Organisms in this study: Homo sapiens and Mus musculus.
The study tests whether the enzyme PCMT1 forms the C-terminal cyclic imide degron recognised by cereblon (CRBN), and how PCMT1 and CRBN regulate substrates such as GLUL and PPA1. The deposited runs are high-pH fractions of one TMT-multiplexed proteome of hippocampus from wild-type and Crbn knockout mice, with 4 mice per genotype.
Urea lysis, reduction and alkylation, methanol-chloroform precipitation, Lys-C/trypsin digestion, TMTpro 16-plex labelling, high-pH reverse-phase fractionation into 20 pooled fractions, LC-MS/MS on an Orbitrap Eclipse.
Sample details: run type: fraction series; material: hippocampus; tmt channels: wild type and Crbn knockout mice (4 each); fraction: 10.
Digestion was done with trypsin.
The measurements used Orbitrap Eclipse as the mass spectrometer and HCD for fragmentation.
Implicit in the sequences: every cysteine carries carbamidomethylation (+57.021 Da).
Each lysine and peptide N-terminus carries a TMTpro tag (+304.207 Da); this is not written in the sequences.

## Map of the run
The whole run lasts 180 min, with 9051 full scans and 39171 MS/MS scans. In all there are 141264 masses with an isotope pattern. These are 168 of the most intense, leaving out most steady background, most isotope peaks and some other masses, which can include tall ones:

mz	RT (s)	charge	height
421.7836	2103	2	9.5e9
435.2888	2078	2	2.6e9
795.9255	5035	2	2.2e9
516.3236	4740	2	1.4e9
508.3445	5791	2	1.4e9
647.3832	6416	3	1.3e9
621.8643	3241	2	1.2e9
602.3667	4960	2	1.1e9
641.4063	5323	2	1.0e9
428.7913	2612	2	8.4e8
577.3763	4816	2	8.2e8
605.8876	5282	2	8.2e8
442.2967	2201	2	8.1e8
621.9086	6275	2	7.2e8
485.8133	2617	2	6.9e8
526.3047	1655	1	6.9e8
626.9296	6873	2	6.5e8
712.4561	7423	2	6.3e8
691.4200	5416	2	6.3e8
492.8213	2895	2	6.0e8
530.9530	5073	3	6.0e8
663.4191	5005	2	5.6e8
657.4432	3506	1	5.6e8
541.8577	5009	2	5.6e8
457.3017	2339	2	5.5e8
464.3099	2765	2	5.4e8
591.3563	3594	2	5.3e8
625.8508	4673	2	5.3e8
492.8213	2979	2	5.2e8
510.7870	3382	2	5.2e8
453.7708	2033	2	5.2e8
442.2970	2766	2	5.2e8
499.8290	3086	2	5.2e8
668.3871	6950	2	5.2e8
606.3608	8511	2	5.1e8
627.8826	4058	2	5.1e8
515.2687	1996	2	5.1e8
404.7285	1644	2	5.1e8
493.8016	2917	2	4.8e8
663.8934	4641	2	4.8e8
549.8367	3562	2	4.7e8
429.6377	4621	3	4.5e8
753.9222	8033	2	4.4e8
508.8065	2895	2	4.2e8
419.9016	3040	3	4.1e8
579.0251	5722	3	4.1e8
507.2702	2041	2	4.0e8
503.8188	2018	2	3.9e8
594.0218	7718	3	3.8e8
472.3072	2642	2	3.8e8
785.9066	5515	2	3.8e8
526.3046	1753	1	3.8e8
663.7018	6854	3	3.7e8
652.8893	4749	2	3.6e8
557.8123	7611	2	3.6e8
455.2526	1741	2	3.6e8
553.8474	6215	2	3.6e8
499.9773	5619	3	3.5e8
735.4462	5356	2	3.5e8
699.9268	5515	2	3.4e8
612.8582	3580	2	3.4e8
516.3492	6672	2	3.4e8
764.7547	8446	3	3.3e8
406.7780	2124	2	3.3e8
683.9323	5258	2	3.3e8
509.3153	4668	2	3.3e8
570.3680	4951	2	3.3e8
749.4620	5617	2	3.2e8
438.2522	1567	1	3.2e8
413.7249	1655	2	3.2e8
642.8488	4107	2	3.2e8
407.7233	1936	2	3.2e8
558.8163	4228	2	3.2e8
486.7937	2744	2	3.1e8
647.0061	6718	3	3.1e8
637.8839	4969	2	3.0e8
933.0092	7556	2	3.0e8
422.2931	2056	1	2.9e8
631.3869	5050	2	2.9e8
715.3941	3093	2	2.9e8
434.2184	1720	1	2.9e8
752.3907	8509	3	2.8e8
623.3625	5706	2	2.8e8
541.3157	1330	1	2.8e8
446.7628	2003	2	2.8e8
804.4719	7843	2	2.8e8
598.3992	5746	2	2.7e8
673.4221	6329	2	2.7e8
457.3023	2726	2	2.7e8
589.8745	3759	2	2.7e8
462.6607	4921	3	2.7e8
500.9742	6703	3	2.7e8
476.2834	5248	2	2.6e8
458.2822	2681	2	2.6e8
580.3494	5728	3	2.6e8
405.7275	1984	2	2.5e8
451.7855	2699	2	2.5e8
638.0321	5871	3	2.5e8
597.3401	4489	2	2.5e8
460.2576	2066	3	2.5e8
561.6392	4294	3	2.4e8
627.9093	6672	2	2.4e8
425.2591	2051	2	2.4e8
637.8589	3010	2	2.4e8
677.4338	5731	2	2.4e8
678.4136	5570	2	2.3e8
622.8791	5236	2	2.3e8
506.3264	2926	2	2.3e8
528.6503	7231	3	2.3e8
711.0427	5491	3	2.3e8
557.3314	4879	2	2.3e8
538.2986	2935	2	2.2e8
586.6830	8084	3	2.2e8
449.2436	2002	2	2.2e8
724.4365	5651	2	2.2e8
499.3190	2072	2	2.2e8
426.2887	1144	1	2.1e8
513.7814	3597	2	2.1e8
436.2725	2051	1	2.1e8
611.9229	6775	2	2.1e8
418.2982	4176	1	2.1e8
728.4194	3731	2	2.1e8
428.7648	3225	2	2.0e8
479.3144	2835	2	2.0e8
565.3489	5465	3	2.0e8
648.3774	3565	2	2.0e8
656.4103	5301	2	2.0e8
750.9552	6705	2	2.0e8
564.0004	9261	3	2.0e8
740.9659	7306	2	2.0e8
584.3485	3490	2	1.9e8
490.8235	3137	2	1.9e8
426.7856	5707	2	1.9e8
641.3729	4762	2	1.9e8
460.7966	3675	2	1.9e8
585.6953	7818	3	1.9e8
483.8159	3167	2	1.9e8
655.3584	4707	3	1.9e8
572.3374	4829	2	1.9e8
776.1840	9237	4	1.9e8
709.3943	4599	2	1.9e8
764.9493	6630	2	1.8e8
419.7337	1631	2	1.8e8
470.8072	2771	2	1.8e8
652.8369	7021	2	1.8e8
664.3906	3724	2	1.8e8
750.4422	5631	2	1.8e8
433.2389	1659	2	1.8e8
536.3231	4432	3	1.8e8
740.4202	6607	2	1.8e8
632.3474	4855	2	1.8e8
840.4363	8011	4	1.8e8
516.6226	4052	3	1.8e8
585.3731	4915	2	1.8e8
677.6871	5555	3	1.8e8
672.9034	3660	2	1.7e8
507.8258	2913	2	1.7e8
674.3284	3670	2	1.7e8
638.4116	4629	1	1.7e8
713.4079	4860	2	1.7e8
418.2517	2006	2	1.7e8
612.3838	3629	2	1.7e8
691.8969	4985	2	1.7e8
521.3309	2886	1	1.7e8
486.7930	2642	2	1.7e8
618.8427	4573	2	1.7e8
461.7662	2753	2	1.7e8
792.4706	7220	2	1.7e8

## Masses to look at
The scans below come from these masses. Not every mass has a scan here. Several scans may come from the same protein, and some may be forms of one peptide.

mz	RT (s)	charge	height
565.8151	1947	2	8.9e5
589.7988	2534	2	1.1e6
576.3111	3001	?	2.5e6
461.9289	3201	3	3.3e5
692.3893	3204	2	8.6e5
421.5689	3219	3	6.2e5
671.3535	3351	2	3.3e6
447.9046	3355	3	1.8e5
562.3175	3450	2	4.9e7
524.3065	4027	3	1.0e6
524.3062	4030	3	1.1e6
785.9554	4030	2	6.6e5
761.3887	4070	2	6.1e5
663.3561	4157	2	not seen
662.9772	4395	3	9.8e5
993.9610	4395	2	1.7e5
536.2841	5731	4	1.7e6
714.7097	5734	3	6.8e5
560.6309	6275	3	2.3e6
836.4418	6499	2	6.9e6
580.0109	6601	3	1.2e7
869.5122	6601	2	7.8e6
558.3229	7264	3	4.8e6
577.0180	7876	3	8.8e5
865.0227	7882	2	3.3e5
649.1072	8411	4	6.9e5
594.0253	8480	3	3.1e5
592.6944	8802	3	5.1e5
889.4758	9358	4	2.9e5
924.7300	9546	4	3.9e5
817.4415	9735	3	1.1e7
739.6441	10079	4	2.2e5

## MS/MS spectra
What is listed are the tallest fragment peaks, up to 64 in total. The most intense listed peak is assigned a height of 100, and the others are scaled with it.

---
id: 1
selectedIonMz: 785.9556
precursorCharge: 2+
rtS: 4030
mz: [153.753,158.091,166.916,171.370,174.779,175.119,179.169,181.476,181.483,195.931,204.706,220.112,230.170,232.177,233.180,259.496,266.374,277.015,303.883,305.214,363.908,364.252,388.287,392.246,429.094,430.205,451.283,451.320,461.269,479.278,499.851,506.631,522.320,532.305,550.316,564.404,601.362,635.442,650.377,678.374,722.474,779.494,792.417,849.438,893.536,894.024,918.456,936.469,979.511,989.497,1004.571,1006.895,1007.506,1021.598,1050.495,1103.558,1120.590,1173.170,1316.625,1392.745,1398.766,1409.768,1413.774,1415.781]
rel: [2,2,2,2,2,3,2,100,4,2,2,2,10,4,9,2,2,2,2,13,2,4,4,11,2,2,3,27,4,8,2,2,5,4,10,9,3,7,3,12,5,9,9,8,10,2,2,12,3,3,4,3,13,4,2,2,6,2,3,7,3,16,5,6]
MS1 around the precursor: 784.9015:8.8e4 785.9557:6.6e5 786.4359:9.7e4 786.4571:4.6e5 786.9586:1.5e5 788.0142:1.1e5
Fragment assignments:
m/z 451.320: y1
m/z 564.404: y2
m/z 635.442: y3
m/z 722.474: y4
m/z 779.494: y5
m/z 893.536: y6
m/z 1021.598: y7
m/z 392.246: b1
m/z 479.278: b2
m/z 550.316: b3
m/z 678.374: b4
m/z 792.417: b5
m/z 849.438: b6
m/z 936.469: b7
m/z 1007.506: b8
m/z 1120.590: b9
m/z 1004.571: y7-NH3
m/z 461.269: b2-H2O
m/z 532.305: b3-H2O
m/z 918.456: b7-H2O
m/z 989.497: b8-H2O
m/z 1103.558: b9-NH3
m/z 364.252: a1
m/z 451.283: a2
m/z 522.320: a3
m/z 650.377: a4
m/z 979.511: a8
m/z 305.214: whole tag
Proposed sequence: SSAQNGSALK - 0.99
Source protein: Serine/threonine-protein kinase MRCK alpha (Cdc42bpa, Q3UU96)

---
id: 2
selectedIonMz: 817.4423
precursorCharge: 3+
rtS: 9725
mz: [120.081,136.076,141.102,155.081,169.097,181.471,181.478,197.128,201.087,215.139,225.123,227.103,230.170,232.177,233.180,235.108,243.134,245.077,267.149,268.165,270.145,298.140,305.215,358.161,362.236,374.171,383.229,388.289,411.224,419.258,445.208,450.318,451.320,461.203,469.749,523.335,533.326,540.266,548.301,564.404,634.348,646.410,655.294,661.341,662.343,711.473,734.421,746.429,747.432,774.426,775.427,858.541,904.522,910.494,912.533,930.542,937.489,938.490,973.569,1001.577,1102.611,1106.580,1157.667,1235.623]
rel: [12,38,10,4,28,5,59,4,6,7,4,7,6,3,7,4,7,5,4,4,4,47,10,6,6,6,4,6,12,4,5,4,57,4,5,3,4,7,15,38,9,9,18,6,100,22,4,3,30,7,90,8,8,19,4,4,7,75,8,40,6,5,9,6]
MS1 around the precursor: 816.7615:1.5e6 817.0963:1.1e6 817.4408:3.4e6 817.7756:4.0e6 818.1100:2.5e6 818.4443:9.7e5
Fragment assignments:
m/z 451.320: y1
m/z 564.404: y2
m/z 711.473: y3
m/z 858.541: y4
m/z 973.569: y5
m/z 1102.611: y6
m/z 362.236: b1
m/z 419.258: b2
m/z 548.301: b3
m/z 662.343: b4
m/z 775.427: b5
m/z 938.490: b6
m/z 1106.580: b8
m/z 1235.623: b9
m/z 634.348: a4
m/z 747.432: a5
m/z 910.494: a6
m/z 141.102: int. PA-CO
m/z 169.097: int. PA
m/z 201.087: int. AE
m/z 215.139: int. EL-CO
m/z 225.123: int. EL-H2O
m/z 243.134: int. EL
m/z 245.077: int. ED
m/z 298.140: int. PAE
m/z 358.161: int. LED
m/z 411.224: int. PAEL
m/z 461.203: int. YPAE
m/z 540.266: int. PAELE
m/z 655.294: int. PAELED
m/z 120.081: immonium F
m/z 136.076: immonium Y
m/z 305.215: whole tag
Proposed sequence: GGENIYPAELEDFFLK - 0.99
Source protein: Medium-chain acyl-CoA ligase ACSF2, mitochondrial (Acsf2, Q8VCW8)

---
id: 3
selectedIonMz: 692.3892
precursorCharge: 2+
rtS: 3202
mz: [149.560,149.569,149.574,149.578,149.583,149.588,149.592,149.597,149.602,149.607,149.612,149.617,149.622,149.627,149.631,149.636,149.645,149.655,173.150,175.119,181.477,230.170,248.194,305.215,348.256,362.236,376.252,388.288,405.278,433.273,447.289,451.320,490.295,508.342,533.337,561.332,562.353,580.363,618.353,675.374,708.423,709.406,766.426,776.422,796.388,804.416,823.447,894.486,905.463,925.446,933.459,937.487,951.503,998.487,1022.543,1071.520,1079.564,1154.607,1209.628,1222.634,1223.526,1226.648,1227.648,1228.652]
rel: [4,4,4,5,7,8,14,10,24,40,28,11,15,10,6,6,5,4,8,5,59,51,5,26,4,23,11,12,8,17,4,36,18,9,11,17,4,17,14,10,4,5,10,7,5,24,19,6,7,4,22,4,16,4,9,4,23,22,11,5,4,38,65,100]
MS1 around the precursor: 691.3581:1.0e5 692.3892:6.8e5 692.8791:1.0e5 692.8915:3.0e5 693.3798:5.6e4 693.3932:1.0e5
Fragment assignments:
m/z 451.320: y1
m/z 580.363: y2
m/z 709.406: y3
m/z 766.426: y4
m/z 823.447: y5
m/z 894.486: y6
m/z 951.503: y7
m/z 1022.543: y8
m/z 362.236: b1
m/z 433.273: b2
m/z 490.295: b3
m/z 561.332: b4
m/z 618.353: b5
m/z 675.374: b6
m/z 804.416: b7
m/z 933.459: b8
m/z 562.353: y2-H2O
m/z 405.278: a2
m/z 533.337: a4
m/z 776.422: a7
m/z 905.463: a8
m/z 305.215: whole tag
Proposed sequence: GAGAGGEEK - 0.99
Source protein: Forkhead box protein G1 (Foxg1, Q60987)

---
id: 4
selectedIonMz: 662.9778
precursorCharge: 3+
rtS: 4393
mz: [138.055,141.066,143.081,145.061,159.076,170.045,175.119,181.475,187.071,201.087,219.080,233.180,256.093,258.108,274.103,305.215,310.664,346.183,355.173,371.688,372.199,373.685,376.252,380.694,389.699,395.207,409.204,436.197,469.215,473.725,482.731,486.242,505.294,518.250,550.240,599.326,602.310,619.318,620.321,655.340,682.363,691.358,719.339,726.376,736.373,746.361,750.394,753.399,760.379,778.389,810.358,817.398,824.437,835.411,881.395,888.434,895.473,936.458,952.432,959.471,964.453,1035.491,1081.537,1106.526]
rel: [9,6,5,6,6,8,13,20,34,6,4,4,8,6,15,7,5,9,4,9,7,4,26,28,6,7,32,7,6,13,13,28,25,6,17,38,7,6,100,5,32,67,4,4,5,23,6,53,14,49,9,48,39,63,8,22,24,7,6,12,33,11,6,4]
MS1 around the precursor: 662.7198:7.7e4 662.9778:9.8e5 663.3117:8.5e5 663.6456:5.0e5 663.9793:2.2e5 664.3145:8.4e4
Fragment assignments:
m/z 175.119: y1
m/z 436.197: y3
m/z 550.240: y4
m/z 810.358: y6
m/z 881.395: y7
m/z 952.432: y8
m/z 376.252: b1
m/z 505.294: b2
m/z 620.321: b3
m/z 691.358: b4
m/z 778.389: b5
m/z 835.411: b6
m/z 964.453: b7
m/z 1035.491: b8
m/z 1106.526: b9
m/z 372.199: y3-CH4SO
m/z 486.242: y4-CH4SO
m/z 599.326: y5-CH4SO
m/z 746.361: y6-CH4SO
m/z 888.434: y8-CH4SO
m/z 959.471: y9-CH4SO
m/z 602.310: b3-H2O
m/z 760.379: b5-H2O
m/z 817.398: b6-H2O
m/z 750.394: a5
m/z 936.458: a7
m/z 141.066: int. AS-H2O
m/z 143.081: int. AA
m/z 145.061: int. SG
m/z 159.076: int. AS
m/z 187.071: int. DA
m/z 201.087: int. EA
m/z 219.080: int. AM(ox)
m/z 256.093: int. DAS-H2O
m/z 258.108: int. GEA
m/z 274.103: int. DAS
m/z 305.215: whole tag
Proposed sequence: AEDASGEAAAM(ox)LNNM(ox)R - 0.99
Source protein: Solute carrier family 12 member 5 (Slc12a5, Q91V14)

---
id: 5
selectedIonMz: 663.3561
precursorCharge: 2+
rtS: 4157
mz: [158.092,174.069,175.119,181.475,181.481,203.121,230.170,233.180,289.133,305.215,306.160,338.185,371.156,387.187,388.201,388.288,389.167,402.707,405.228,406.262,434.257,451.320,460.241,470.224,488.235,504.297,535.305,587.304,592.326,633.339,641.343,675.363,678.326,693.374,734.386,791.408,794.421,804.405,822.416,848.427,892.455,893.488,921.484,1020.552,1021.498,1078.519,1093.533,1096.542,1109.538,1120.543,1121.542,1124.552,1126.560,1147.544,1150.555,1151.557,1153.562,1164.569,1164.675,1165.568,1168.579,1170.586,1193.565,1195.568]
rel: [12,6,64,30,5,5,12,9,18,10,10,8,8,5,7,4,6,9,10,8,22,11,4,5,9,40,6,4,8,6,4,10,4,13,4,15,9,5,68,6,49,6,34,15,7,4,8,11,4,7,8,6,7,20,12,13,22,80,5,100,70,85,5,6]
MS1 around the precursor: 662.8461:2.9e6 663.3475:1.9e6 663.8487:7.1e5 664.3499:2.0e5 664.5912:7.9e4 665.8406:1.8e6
Fragment assignments:
m/z 175.119: y1
m/z 306.160: y2
m/z 405.228: y3
m/z 504.297: y4
m/z 633.339: y5
m/z 734.386: y6
m/z 791.408: y7
m/z 892.455: y8
m/z 434.257: b1
m/z 535.305: b2
m/z 592.326: b3
m/z 693.374: b4
m/z 822.416: b5
m/z 921.484: b6
m/z 1020.552: b7
m/z 158.092: y1-NH3
m/z 289.133: y2-NH3
m/z 388.201: y3-NH3
m/z 675.363: b4-H2O
m/z 804.405: b5-H2O
m/z 406.262: a1
m/z 794.421: a5
m/z 893.488: a6
m/z 387.187: int. GTEV
m/z 389.167: int. TGTE
m/z 305.215: whole tag
Proposed sequence: ETGTEVVMR - 0.99
Source protein: Mitochondrial transcription rescue factor 1 (Mtres1, Q9CQF4)

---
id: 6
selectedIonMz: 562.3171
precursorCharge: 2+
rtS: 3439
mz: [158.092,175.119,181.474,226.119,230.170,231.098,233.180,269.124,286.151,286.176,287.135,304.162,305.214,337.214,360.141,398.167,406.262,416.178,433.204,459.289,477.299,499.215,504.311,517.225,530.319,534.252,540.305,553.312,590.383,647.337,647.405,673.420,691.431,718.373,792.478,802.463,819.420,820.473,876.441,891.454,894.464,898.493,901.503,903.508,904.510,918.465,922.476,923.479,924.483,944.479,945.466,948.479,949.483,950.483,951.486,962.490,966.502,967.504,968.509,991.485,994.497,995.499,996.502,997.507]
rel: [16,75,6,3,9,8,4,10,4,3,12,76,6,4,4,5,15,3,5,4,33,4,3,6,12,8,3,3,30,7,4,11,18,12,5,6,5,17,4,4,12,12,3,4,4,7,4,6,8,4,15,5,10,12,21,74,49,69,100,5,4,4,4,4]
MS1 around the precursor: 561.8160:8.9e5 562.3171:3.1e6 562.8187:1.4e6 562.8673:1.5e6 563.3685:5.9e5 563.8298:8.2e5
Fragment assignments:
m/z 175.119: y1
m/z 304.162: y2
m/z 433.204: y3
m/z 534.252: y4
m/z 647.337: y5
m/z 718.373: y6
m/z 406.262: b1
m/z 477.299: b2
m/z 590.383: b3
m/z 691.431: b4
m/z 820.473: b5
m/z 158.092: y1-NH3
m/z 286.151: y2-H2O
m/z 287.135: y2-NH3
m/z 416.178: y3-NH3
m/z 517.225: y4-NH3
m/z 459.289: b2-H2O
m/z 673.420: b4-H2O
m/z 802.463: b5-H2O
m/z 792.478: a5
m/z 553.312: parent-H2O 2+
m/z 286.176: int. ALT
m/z 360.141: int. TEE
m/z 305.214: whole tag
Proposed sequence: TALTEER - 0.99
Source protein: BAR/IMD domain-containing adapter protein 2 (Baiap2, Q8BKX1)

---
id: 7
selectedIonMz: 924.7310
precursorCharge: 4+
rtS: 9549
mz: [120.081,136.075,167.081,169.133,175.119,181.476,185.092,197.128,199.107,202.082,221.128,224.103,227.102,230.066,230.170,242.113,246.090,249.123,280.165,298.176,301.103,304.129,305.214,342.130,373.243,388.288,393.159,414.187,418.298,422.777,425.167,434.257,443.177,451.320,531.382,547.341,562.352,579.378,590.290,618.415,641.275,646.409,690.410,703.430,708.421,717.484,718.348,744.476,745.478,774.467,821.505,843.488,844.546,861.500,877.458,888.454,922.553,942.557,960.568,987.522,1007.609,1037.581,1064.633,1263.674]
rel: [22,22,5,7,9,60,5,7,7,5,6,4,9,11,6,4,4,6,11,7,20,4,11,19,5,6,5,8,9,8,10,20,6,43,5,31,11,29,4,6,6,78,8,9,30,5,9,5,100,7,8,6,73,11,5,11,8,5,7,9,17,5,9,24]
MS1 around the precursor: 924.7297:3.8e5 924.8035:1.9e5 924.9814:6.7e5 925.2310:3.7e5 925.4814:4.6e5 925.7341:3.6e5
Fragment assignments:
m/z 451.320: y1
m/z 579.378: y2
m/z 708.421: y3
m/z 821.505: y4
m/z 922.553: y5
m/z 1037.581: y6
m/z 1263.674: y8
m/z 434.257: b1
m/z 547.341: b2
m/z 646.409: b3
m/z 745.478: b4
m/z 844.546: b5
m/z 1007.609: b6
m/z 1064.633: b7
m/z 562.352: y2-NH3
m/z 690.410: y3-H2O
m/z 618.415: a3
m/z 717.484: a4
m/z 167.081: int. SP-H2O
m/z 169.133: int. PV-CO
m/z 185.092: int. SP
m/z 197.128: int. PV
m/z 199.107: int. PE-CO
m/z 202.082: int. NS
m/z 221.128: int. TF-CO
m/z 227.102: int. PE
m/z 246.090: int. MN
m/z 249.123: int. TF
m/z 280.165: int. PVT-H2O
m/z 298.176: int. PVT
m/z 342.130: int. PED
m/z 393.159: int. FMN
m/z 443.177: int. PEDT
m/z 120.081: immonium F
m/z 136.075: immonium Y
m/z 305.214: whole tag
Proposed sequence: ELVVVYGTTENSPVTFMNFPEDTLEQK - 0.99
Source protein: Medium-chain acyl-CoA ligase ACSF2, mitochondrial (Acsf2, Q8VCW8)

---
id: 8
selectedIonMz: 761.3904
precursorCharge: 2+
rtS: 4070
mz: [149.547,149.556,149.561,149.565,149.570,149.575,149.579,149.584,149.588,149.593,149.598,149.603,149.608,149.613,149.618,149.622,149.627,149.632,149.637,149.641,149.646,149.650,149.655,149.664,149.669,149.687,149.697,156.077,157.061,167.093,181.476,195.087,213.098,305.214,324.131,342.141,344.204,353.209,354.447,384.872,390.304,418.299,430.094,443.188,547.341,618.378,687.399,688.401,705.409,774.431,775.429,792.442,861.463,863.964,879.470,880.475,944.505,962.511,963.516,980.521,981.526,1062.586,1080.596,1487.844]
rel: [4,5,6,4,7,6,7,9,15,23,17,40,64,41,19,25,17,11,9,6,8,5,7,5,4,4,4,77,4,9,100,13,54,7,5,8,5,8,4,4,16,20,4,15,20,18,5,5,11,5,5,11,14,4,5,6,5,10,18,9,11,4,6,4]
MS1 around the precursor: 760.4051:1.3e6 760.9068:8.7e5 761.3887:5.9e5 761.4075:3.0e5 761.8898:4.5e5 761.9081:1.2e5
Fragment assignments:
m/z 156.077: y1
m/z 213.098: y2
m/z 342.141: y3
m/z 443.188: y4
m/z 418.299: b1
m/z 547.341: b2
m/z 618.378: b3
m/z 705.409: b4
m/z 792.442: b5
m/z 879.470: b6
m/z 980.521: b7
m/z 195.087: y2-H2O
m/z 324.131: y3-H2O
m/z 687.399: b4-H2O
m/z 774.431: b5-H2O
m/z 861.463: b6-H2O
m/z 962.511: b7-H2O
m/z 390.304: a1
m/z 305.214: whole tag
m/z 981.526: b7 isotope
Proposed sequence: IEASSSTVTEGH - 0.99
Source protein: a variant or close relative of Basement membrane-specific heparan sulfate proteoglycan core protein (Hspg2, Q05793)

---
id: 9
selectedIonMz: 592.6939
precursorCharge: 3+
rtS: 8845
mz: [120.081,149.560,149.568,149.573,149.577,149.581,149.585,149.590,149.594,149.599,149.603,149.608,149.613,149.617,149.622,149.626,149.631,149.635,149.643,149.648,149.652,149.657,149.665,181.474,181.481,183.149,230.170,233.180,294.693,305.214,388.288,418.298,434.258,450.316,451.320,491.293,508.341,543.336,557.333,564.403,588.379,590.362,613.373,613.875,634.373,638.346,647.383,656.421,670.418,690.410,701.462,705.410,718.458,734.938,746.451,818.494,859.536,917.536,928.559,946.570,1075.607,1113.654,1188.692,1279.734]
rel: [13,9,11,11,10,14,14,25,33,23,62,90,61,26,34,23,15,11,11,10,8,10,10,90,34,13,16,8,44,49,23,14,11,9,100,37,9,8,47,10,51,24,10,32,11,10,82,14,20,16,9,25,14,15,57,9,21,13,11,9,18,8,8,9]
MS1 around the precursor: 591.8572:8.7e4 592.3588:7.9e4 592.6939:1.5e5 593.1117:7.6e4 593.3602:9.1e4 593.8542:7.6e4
Fragment assignments:
m/z 451.320: y1
m/z 588.379: y2
m/z 294.693: y2 2+
m/z 701.462: y3
m/z 917.536: y5
m/z 491.293: b1
m/z 590.362: b2
m/z 647.383: b3
m/z 746.451: b4
m/z 859.536: b5
m/z 946.570: b6
m/z 1075.607: b7
m/z 1188.692: b8
m/z 928.559: b6-H2O
m/z 718.458: a4
m/z 305.214: whole tag
Proposed sequence: WVGVLSELHK - 0.99
Source protein: Serine/threonine-protein kinase MRCK alpha (Cdc42bpa, Q3UU96)

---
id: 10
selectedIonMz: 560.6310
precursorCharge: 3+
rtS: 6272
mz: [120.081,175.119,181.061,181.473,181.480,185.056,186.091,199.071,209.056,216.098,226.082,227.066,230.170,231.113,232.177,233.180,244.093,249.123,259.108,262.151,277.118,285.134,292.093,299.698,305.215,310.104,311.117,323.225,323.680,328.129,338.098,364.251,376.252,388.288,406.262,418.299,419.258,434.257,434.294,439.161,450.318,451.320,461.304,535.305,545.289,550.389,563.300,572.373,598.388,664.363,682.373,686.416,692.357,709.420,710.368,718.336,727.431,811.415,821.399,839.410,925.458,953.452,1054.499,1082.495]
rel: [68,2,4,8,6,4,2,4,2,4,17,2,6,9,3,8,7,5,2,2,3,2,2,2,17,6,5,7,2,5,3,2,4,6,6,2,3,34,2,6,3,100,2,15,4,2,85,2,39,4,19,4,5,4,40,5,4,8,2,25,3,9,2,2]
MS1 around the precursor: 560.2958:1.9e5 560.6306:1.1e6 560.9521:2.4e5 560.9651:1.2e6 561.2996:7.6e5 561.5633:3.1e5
Fragment assignments:
m/z 451.320: y1
m/z 598.388: y2
m/z 299.698: y2 2+
m/z 727.431: y3
m/z 434.257: b1
m/z 563.300: b2
m/z 710.368: b3
m/z 839.410: b4
m/z 953.452: b5
m/z 1082.495: b6
m/z 434.294: y1-NH3
m/z 709.420: y3-H2O
m/z 545.289: b2-H2O
m/z 692.357: b3-H2O
m/z 821.399: b4-H2O
m/z 406.262: a1
m/z 535.305: a2
m/z 682.373: a3
m/z 811.415: a4
m/z 925.458: a5
m/z 1054.499: a6
m/z 216.098: int. EN-CO
m/z 226.082: int. EN-H2O
m/z 244.093: int. EN
m/z 249.123: int. EF-CO
m/z 259.108: int. EF-H2O
m/z 277.118: int. EF
m/z 120.081: immonium F
m/z 305.215: whole tag
Proposed sequence: EEFENEFK - 0.99
Source protein: Serine/threonine-protein kinase MRCK alpha (Cdc42bpa, Q3UU96)

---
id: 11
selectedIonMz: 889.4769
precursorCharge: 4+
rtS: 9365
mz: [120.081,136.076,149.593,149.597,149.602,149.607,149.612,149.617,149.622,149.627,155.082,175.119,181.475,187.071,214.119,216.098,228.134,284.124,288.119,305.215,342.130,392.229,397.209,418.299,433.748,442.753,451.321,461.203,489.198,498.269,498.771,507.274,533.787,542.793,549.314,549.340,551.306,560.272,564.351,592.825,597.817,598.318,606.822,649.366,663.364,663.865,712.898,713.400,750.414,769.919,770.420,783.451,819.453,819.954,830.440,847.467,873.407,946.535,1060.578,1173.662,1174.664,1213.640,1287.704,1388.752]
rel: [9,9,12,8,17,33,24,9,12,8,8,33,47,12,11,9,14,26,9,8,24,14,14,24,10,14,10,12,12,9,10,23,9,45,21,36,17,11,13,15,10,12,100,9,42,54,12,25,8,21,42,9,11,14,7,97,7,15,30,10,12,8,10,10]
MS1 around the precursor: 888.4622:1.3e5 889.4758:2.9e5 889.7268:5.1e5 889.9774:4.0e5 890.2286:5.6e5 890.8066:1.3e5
Fragment assignments:
m/z 175.119: y1
m/z 564.351: y4
m/z 750.414: y6
m/z 847.467: y7
m/z 946.535: y8
m/z 1060.578: y9
m/z 1173.662: y10
m/z 1287.704: y11
m/z 1388.752: y12
m/z 418.299: b1
m/z 549.340: b2
m/z 783.451: b4
m/z 392.229: b4 2+
m/z 442.753: b5 2+
m/z 507.274: b6 2+
m/z 542.793: b7 2+
m/z 606.822: b8 2+
m/z 663.364: b9 2+
m/z 712.898: b10 2+
m/z 769.919: b11 2+
m/z 819.453: b12 2+
m/z 830.440: y7-NH3
m/z 433.748: b5-H2O 2+
m/z 498.269: b6-H2O 2+
m/z 533.787: b7-H2O 2+
m/z 597.817: b8-H2O 2+
m/z 155.082: int. PG
m/z 187.071: int. GE
m/z 214.119: int. VN
m/z 216.098: int. TN
m/z 228.134: int. NL
m/z 284.124: int. PGE
m/z 288.119: int. ETG
m/z 397.209: int. PGEL
m/z 560.272: int. PGELY
m/z 136.076: immonium Y
m/z 305.215: whole tag
m/z 498.771: b6-H2O 2+ isotope
m/z 598.318: b8-H2O 2+ isotope
m/z 663.865: b9 2+ isotope
m/z 819.954: b12 2+ isotope
m/z 1174.664: y10 isotope
Proposed sequence: IMPHTEAQIVNVETGELTNLNVPGELYIR - 0.99
Source protein: Medium-chain acyl-CoA ligase ACSF2, mitochondrial (Acsf2, Q8VCW8)

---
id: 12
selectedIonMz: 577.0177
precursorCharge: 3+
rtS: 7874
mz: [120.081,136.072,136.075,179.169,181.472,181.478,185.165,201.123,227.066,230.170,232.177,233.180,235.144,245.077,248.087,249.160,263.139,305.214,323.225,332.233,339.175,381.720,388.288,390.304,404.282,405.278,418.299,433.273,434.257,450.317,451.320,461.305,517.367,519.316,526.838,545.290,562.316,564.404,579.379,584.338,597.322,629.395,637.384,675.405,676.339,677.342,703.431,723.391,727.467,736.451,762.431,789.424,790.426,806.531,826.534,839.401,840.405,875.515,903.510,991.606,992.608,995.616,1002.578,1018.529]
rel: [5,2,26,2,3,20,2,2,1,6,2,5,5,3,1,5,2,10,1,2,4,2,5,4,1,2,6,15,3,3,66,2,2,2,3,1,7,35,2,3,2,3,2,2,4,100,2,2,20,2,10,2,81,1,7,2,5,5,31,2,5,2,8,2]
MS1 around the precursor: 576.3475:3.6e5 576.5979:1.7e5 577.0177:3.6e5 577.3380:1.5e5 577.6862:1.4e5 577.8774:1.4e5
Fragment assignments:
m/z 451.320: y1
m/z 564.404: y2
m/z 727.467: y3
m/z 826.534: y4
m/z 433.273: b1
m/z 562.316: b2
m/z 677.342: b3
m/z 790.426: b4
m/z 903.510: b5
m/z 1002.578: b6
m/z 545.290: b2-NH3
m/z 405.278: a1
m/z 762.431: a4
m/z 875.515: a5
m/z 227.066: int. ED-H2O
m/z 235.144: int. VY-CO
m/z 245.077: int. ED
m/z 263.139: int. VY
m/z 136.075: immonium Y
m/z 305.214: whole tag
Proposed sequence: QEDIIVYLK - 0.99
Source protein: Transmembrane protein 192 (Tmem192, Q9CXT7)

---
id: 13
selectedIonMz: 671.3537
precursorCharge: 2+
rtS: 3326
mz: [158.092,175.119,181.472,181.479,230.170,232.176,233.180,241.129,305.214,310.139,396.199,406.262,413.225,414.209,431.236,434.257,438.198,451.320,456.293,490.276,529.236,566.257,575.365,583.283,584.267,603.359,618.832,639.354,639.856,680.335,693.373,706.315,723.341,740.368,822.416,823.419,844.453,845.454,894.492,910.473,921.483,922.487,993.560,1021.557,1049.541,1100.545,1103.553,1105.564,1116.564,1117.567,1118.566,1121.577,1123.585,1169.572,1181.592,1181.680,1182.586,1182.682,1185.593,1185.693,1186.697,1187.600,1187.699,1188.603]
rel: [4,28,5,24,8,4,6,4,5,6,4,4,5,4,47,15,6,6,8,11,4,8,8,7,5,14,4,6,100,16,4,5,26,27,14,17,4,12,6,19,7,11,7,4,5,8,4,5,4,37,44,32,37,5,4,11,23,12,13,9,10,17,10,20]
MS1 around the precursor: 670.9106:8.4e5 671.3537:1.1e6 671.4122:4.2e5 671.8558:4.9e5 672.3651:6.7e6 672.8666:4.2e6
Against scan 5, this peptide measures about 16.00 Da heavier. Recurring here: that scan's b1, b4, b5, b6 and y1.
Fragment assignments:
m/z 175.119: y1
m/z 434.257: b1
m/z 693.373: b4
m/z 822.416: b5
m/z 921.483: b6
m/z 158.092: y1-NH3
m/z 456.293: y4-CH4SO
m/z 844.453: y8-CH4SO
m/z 406.262: a1
m/z 639.354: parent-CH4SO 2+
m/z 305.214: whole tag
Proposed sequence: ETGTEVVM(ox)R - 0.90
Source protein: Mitochondrial transcription rescue factor 1 (Mtres1, Q9CQF4)

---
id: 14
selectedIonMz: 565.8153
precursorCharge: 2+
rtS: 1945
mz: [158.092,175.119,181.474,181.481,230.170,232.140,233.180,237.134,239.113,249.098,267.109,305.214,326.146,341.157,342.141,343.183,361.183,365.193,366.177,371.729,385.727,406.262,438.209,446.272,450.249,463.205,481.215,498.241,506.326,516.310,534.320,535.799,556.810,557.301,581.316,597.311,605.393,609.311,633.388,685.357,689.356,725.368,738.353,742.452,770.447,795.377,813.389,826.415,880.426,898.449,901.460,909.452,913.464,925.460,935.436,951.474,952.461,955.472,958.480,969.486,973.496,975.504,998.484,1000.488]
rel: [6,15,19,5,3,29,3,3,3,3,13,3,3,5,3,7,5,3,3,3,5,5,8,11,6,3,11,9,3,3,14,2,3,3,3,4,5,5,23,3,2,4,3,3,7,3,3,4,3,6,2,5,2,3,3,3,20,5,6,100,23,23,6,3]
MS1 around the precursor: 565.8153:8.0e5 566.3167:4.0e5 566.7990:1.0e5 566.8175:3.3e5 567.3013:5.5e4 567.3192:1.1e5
Fragment assignments:
m/z 175.119: y1
m/z 232.140: y2
m/z 361.183: y3
m/z 498.241: y4
m/z 597.311: y5
m/z 725.368: y6
m/z 406.262: b1
m/z 534.320: b2
m/z 633.388: b3
m/z 770.447: b4
m/z 385.727: b4 2+
m/z 450.249: b5 2+
m/z 158.092: y1-NH3
m/z 481.215: y4-NH3
m/z 516.310: b2-H2O
m/z 506.326: a2
m/z 605.393: a3
m/z 742.452: a4
m/z 556.810: parent-H2O 2+
m/z 557.301: parent-NH3 2+
m/z 365.193: int. QVH
m/z 366.177: int. VHE
m/z 305.214: whole tag
Proposed sequence: TQVHEGR - 0.99
Source protein: Basement membrane-specific heparan sulfate proteoglycan core protein (Hspg2, Q05793)

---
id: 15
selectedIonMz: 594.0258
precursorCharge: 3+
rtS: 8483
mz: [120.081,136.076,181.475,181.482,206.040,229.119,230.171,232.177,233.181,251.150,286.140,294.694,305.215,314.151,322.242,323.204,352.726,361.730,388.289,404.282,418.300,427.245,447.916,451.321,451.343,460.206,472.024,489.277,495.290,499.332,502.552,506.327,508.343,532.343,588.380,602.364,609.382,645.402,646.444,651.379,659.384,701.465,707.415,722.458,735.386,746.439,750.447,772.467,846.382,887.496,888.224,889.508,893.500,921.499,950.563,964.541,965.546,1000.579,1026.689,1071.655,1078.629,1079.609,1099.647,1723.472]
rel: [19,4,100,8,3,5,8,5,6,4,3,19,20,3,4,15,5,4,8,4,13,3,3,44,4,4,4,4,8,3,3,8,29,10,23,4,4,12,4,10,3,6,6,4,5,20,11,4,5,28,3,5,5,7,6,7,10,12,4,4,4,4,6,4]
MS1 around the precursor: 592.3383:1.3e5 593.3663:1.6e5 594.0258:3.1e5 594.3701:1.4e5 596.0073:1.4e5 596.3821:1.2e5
Against scan 9, this peptide measures about 4.00 Da heavier. The peaks in common include scan 9's y1, y2, y2 2+ and y3. Shifted by that mass: that scan's b1 to 495.290, b3 to 651.379, b4 to 750.447, b6 to 950.563, b7 to 1079.609.
Fragment assignments:
m/z 451.321: y1
m/z 588.380: y2
m/z 294.694: y2 2+
m/z 701.465: y3
m/z 495.290: b1
m/z 651.379: b3
m/z 750.447: b4
m/z 950.563: b6
m/z 1079.609: b7
m/z 722.458: a4
m/z 305.215: whole tag
Proposed sequence: W(kyn)VGVLSELHK - 0.90
Source protein: Serine/threonine-protein kinase MRCK alpha (Cdc42bpa, Q3UU96)

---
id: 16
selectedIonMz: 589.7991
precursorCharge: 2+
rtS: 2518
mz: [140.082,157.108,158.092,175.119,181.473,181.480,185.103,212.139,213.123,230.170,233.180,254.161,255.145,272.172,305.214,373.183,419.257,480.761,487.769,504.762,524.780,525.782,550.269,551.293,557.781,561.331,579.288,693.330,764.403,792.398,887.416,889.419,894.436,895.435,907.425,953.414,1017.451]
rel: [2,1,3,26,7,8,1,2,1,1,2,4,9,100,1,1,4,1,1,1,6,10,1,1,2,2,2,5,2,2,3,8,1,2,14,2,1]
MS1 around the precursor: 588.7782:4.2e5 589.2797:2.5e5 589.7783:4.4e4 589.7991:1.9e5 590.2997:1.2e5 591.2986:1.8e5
Fragment assignments:
m/z 175.119: y1
m/z 272.172: y2
m/z 419.257: b1
m/z 579.288: b2
m/z 693.330: b3
m/z 792.398: b4
m/z 907.425: b5
m/z 157.108: y1-H2O
m/z 158.092: y1-NH3
m/z 254.161: y2-H2O
m/z 255.145: y2-NH3
m/z 889.419: b5-H2O
m/z 551.293: a2
m/z 764.403: a4
m/z 305.214: whole tag
Proposed sequence: NCNVDPR - 0.98
Source protein: Hsp90 co-chaperone Cdc37-like 1 (Cdc37l1, Q9CZP7)

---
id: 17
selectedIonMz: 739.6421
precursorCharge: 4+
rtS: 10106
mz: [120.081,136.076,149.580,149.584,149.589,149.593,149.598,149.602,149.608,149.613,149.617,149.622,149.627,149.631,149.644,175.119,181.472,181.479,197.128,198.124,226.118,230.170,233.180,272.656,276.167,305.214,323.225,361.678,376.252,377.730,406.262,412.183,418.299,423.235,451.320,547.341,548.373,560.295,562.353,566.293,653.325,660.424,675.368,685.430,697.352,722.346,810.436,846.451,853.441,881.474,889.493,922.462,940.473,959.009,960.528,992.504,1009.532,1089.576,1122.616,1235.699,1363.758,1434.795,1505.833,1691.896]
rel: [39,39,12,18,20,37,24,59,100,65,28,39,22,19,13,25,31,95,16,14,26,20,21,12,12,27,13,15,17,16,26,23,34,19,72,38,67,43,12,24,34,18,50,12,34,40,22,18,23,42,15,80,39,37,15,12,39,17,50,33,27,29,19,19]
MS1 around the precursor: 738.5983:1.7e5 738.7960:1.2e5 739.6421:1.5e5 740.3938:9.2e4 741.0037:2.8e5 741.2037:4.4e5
Fragment assignments:
m/z 175.119: y1
m/z 276.167: y2
m/z 423.235: y3
m/z 560.295: y4
m/z 697.352: y5
m/z 810.436: y6
m/z 881.474: y7
m/z 1009.532: y8
m/z 1122.616: y9
m/z 1235.699: y10
m/z 1363.758: y11
m/z 1434.795: y12
m/z 1505.833: y13
m/z 1691.896: y15
m/z 846.451: y15 2+
m/z 959.009: y17 2+
m/z 406.262: b1
m/z 566.293: b2
m/z 653.325: b3
m/z 853.441: b5
m/z 940.473: b6
m/z 992.504: y8-NH3
m/z 722.346: b4-H2O
m/z 922.462: b6-H2O
m/z 412.183: int. PQGE
m/z 120.081: immonium F
m/z 305.214: whole tag
Proposed sequence: TCSSLSVPQGEAAQLLQALHHFTR - 0.99
Source protein: COMM domain-containing protein 9 (Commd9, Q8K2Q0)
Further peaks fit a co-eluting peptide: IEIGDGAELTAEFLYDEVHPK [z=4] - y1 451.320, b2 547.341, y2 548.373, b3 660.424, y3 685.430, b6 889.493, b7 960.528, b8 1089.576

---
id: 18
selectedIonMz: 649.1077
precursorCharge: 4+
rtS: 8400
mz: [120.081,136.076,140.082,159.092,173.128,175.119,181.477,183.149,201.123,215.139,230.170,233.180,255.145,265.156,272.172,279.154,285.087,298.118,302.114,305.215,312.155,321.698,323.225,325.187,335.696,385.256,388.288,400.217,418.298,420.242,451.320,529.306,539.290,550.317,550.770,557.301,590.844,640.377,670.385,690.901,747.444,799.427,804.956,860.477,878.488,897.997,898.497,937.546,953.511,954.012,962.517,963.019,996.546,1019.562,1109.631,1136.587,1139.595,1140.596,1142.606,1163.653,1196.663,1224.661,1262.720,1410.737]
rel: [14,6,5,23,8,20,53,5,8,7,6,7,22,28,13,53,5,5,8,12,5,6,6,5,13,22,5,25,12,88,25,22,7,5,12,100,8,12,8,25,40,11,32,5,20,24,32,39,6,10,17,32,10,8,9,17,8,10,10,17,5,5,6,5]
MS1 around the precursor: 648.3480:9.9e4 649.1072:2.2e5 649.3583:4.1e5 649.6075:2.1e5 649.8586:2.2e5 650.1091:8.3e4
Fragment assignments:
m/z 175.119: y1
m/z 272.172: y2
m/z 385.256: y3
m/z 937.546: y8
m/z 590.844: y10 2+
m/z 640.377: y11 2+
m/z 690.901: y12 2+
m/z 747.444: y13 2+
m/z 804.956: y14 2+
m/z 897.997: y15 2+
m/z 962.517: y16 2+
m/z 420.242: b1
m/z 557.301: b2
m/z 279.154: b2 2+
m/z 670.385: b3
m/z 335.696: b3 2+
m/z 799.427: b4
m/z 400.217: b4 2+
m/z 550.770: b6 2+
m/z 255.145: y2-NH3
m/z 1163.653: y10-NH3
m/z 1262.720: y11-NH3
m/z 953.511: y16-H2O 2+
m/z 954.012: y16-NH3 2+
m/z 539.290: b2-H2O
m/z 529.306: a2
m/z 173.128: int. TV-CO
m/z 201.123: int. TV
m/z 215.139: int. LT
m/z 302.114: int. WD
m/z 325.187: int. PLN
m/z 159.092: immonium W
m/z 305.215: whole tag
m/z 898.497: y15 2+ isotope
m/z 963.019: y16 2+ isotope
Proposed sequence: DHLEWDLTVSRPLNVELPR - 0.99
Source protein: Protein-serine O-palmitoleoyltransferase porcupine (Porcn, Q9JJJ7)

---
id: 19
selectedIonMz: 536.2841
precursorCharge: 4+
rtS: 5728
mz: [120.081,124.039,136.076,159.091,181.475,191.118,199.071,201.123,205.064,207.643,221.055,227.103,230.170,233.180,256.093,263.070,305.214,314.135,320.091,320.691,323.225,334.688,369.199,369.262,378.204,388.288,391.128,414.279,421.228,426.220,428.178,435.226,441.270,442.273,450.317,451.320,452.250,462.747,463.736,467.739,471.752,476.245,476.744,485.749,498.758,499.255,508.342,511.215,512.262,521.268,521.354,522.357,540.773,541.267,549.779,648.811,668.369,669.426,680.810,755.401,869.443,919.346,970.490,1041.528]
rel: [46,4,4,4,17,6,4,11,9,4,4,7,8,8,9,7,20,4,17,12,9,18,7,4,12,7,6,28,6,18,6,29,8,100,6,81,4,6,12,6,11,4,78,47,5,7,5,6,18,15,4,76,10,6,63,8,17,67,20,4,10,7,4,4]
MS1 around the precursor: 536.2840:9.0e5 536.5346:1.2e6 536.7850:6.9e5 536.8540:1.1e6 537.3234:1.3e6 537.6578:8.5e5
Fragment assignments:
m/z 451.320: y1
m/z 522.357: y2
m/z 669.426: y3
m/z 442.273: b1
m/z 668.369: b3
m/z 334.688: b3 2+
m/z 755.401: b4
m/z 378.204: b4 2+
m/z 869.443: b5
m/z 435.226: b5 2+
m/z 970.490: b6
m/z 485.749: b6 2+
m/z 1041.528: b7
m/z 521.268: b7 2+
m/z 549.779: b8 2+
m/z 680.810: b10 2+
m/z 369.199: b4-H2O 2+
m/z 426.220: b5-H2O 2+
m/z 476.744: b6-H2O 2+
m/z 512.262: b7-H2O 2+
m/z 540.773: b8-H2O 2+
m/z 541.267: b8-NH3 2+
m/z 414.279: a1
m/z 205.064: int. GM(ox)
m/z 227.103: int. PE
m/z 263.070: int. M(ox)D
m/z 314.135: int. PES
m/z 320.091: int. GM(ox)D
m/z 391.128: int. AGM(ox)D
m/z 428.178: int. PESN
m/z 120.081: immonium F
m/z 305.214: whole tag
Proposed sequence: HPESNTAGM(ox)DIFAK - 0.99
Source protein: Chloride intracellular channel protein 4 (Clic4, Q9QYB1)

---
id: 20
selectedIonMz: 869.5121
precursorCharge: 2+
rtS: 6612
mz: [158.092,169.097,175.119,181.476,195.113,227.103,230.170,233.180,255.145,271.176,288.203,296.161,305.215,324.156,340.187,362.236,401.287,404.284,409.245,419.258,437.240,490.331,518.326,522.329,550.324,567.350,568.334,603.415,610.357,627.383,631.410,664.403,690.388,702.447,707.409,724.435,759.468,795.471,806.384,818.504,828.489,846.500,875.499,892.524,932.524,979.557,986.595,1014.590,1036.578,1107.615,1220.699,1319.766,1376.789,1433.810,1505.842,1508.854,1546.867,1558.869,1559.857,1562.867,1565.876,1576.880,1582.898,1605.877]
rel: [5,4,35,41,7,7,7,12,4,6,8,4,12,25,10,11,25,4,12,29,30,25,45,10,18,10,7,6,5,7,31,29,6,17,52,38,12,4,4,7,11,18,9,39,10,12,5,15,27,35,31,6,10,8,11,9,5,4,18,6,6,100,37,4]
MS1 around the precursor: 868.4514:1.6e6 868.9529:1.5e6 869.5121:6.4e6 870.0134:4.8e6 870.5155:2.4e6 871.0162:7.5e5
Fragment assignments:
m/z 175.119: y1
m/z 288.203: y2
m/z 401.287: y3
m/z 627.383: y5
m/z 724.435: y6
m/z 795.471: y7
m/z 892.524: y8
m/z 979.557: y9
m/z 1036.578: y10
m/z 1107.615: y11
m/z 1220.699: y12
m/z 1319.766: y13
m/z 1376.789: y14
m/z 362.236: b1
m/z 419.258: b2
m/z 518.326: b3
m/z 631.410: b4
m/z 702.447: b5
m/z 759.468: b6
m/z 846.500: b7
m/z 1014.590: b9
m/z 158.092: y1-NH3
m/z 271.176: y2-NH3
m/z 610.357: y5-NH3
m/z 707.409: y6-NH3
m/z 875.499: y8-NH3
m/z 828.489: b7-H2O
m/z 490.331: a3
m/z 603.415: a4
m/z 818.504: a7
m/z 986.595: a9
m/z 169.097: int. PA
m/z 195.113: int. PP
m/z 227.103: int. PE
m/z 324.156: int. PPE
m/z 340.187: int. PEL
m/z 437.240: int. PPEL
m/z 550.324: int. PPELI
m/z 305.215: whole tag
Proposed sequence: GGVIAGSPAPPELIR - 0.99
Source protein: Medium-chain acyl-CoA ligase ACSF2, mitochondrial (Acsf2, Q8VCW8)

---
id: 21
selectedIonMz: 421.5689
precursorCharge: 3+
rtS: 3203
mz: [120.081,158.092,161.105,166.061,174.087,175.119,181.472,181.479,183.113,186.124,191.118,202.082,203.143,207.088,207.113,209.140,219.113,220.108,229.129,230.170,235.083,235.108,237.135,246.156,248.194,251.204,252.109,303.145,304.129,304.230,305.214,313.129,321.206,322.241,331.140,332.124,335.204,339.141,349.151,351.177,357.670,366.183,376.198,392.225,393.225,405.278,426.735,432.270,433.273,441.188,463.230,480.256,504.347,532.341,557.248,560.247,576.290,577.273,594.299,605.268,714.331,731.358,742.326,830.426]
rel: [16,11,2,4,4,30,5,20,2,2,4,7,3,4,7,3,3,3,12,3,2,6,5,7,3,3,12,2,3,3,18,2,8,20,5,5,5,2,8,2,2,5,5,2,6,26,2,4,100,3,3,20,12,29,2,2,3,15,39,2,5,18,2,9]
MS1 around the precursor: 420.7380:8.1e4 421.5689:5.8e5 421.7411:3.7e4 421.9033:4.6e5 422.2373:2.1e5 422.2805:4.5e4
Fragment assignments:
m/z 175.119: y1
m/z 246.156: y2
m/z 393.225: y3
m/z 480.256: y4
m/z 594.299: y5
m/z 731.358: y6
m/z 366.183: y6 2+
m/z 830.426: y7
m/z 433.273: b1
m/z 532.341: b2
m/z 335.204: b3 2+
m/z 392.225: b4 2+
m/z 158.092: y1-NH3
m/z 229.129: y2-NH3
m/z 376.198: y3-NH3
m/z 463.230: y4-NH3
m/z 576.290: y5-H2O
m/z 577.273: y5-NH3
m/z 714.331: y6-NH3
m/z 357.670: y6-NH3 2+
m/z 426.735: b5-H2O 2+
m/z 405.278: a1
m/z 504.347: a2
m/z 174.087: int. NS-CO
m/z 191.118: int. FA-CO
m/z 202.082: int. NS
m/z 207.113: int. SF-CO
m/z 209.140: int. VH-CO
m/z 219.113: int. FA
m/z 235.108: int. SF
m/z 237.135: int. VH
m/z 252.109: int. HN
m/z 331.140: int. NSF-H2O
m/z 339.141: int. HNS
m/z 349.151: int. NSF
m/z 351.177: int. VHN
m/z 120.081: immonium F
m/z 305.214: whole tag
Proposed sequence: QVHNSFAR - 0.99
Source protein: Ubiquitin carboxyl-terminal hydrolase isozyme L5 (Uchl5, Q9WUP7)

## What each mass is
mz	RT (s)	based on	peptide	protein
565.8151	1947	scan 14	TQVHEGR	Hspg2
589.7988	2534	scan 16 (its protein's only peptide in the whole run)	NCNVDPR	Cdc37l1 (rests on one peptide)
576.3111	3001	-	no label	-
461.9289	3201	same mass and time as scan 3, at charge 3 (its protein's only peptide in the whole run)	GAGAGGEEK	Foxg1 (rests on one peptide)
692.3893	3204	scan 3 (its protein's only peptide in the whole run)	GAGAGGEEK	Foxg1 (rests on one peptide)
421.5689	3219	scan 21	QVHNSFAR	Uchl5
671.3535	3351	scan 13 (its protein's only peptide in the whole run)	ETGTEVVM(ox)R	Mtres1 (rests on one peptide)
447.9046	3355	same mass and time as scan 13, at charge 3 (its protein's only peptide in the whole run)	ETGTEVVM(ox)R	Mtres1 (rests on one peptide)
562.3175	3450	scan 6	TALTEER	Baiap2
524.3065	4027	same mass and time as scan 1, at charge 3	SSAQNGSALK	Cdc42bpa
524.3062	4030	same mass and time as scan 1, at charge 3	SSAQNGSALK	Cdc42bpa
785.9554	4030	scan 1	SSAQNGSALK	Cdc42bpa
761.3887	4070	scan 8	IEASSSTVTEGH	a variant or close relative of Hspg2
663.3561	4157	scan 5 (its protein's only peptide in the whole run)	ETGTEVVMR	Mtres1 (rests on one peptide)
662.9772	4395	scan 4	AEDASGEAAAM(ox)LNNM(ox)R	Slc12a5
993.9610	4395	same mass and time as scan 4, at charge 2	AEDASGEAAAM(ox)LNNM(ox)R	Slc12a5
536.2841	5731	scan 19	HPESNTAGM(ox)DIFAK	Clic4
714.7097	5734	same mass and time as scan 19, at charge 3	HPESNTAGM(ox)DIFAK	Clic4
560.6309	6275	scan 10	EEFENEFK	Cdc42bpa
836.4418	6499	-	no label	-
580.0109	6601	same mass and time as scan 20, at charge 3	GGVIAGSPAPPELIR	Acsf2
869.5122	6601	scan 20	GGVIAGSPAPPELIR	Acsf2
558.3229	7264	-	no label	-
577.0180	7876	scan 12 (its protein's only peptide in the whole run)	QEDIIVYLK	Tmem192 (rests on one peptide)
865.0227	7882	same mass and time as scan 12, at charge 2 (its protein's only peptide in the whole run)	QEDIIVYLK	Tmem192 (rests on one peptide)
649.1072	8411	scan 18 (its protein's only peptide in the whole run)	DHLEWDLTVSRPLNVELPR	Porcn (rests on one peptide)
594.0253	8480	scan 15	W(kyn)VGVLSELHK	Cdc42bpa
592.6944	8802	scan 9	WVGVLSELHK	Cdc42bpa
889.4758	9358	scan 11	IMPHTEAQIVNVETGELTNLNVPGELYIR	Acsf2
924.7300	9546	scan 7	ELVVVYGTTENSPVTFMNFPEDTLEQK	Acsf2
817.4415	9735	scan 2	GGENIYPAELEDFFLK	Acsf2
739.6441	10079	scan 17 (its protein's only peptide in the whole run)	TCSSLSVPQGEAAQLLQALHHFTR	Commd9 (rests on one peptide)

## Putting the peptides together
- Scans 1, 9, 10 and 15: 3 peptides of Serine/threonine-protein kinase MRCK alpha (Cdc42bpa, Q3UU96). These scans cover residues 755-762, 1179-1188 and 1625-1634 of its 1719 residues.
- Scans 2, 7, 11 and 20: 4 peptides of Medium-chain acyl-CoA ligase ACSF2, mitochondrial (Acsf2, Q8VCW8). These scans cover residues 379-393, 403-429, 436-464 and 516-531 of its 615 residues.
- Scans 8 and 14: 2 peptides of Basement membrane-specific heparan sulfate proteoglycan core protein (Hspg2, Q05793) or of its close relatives.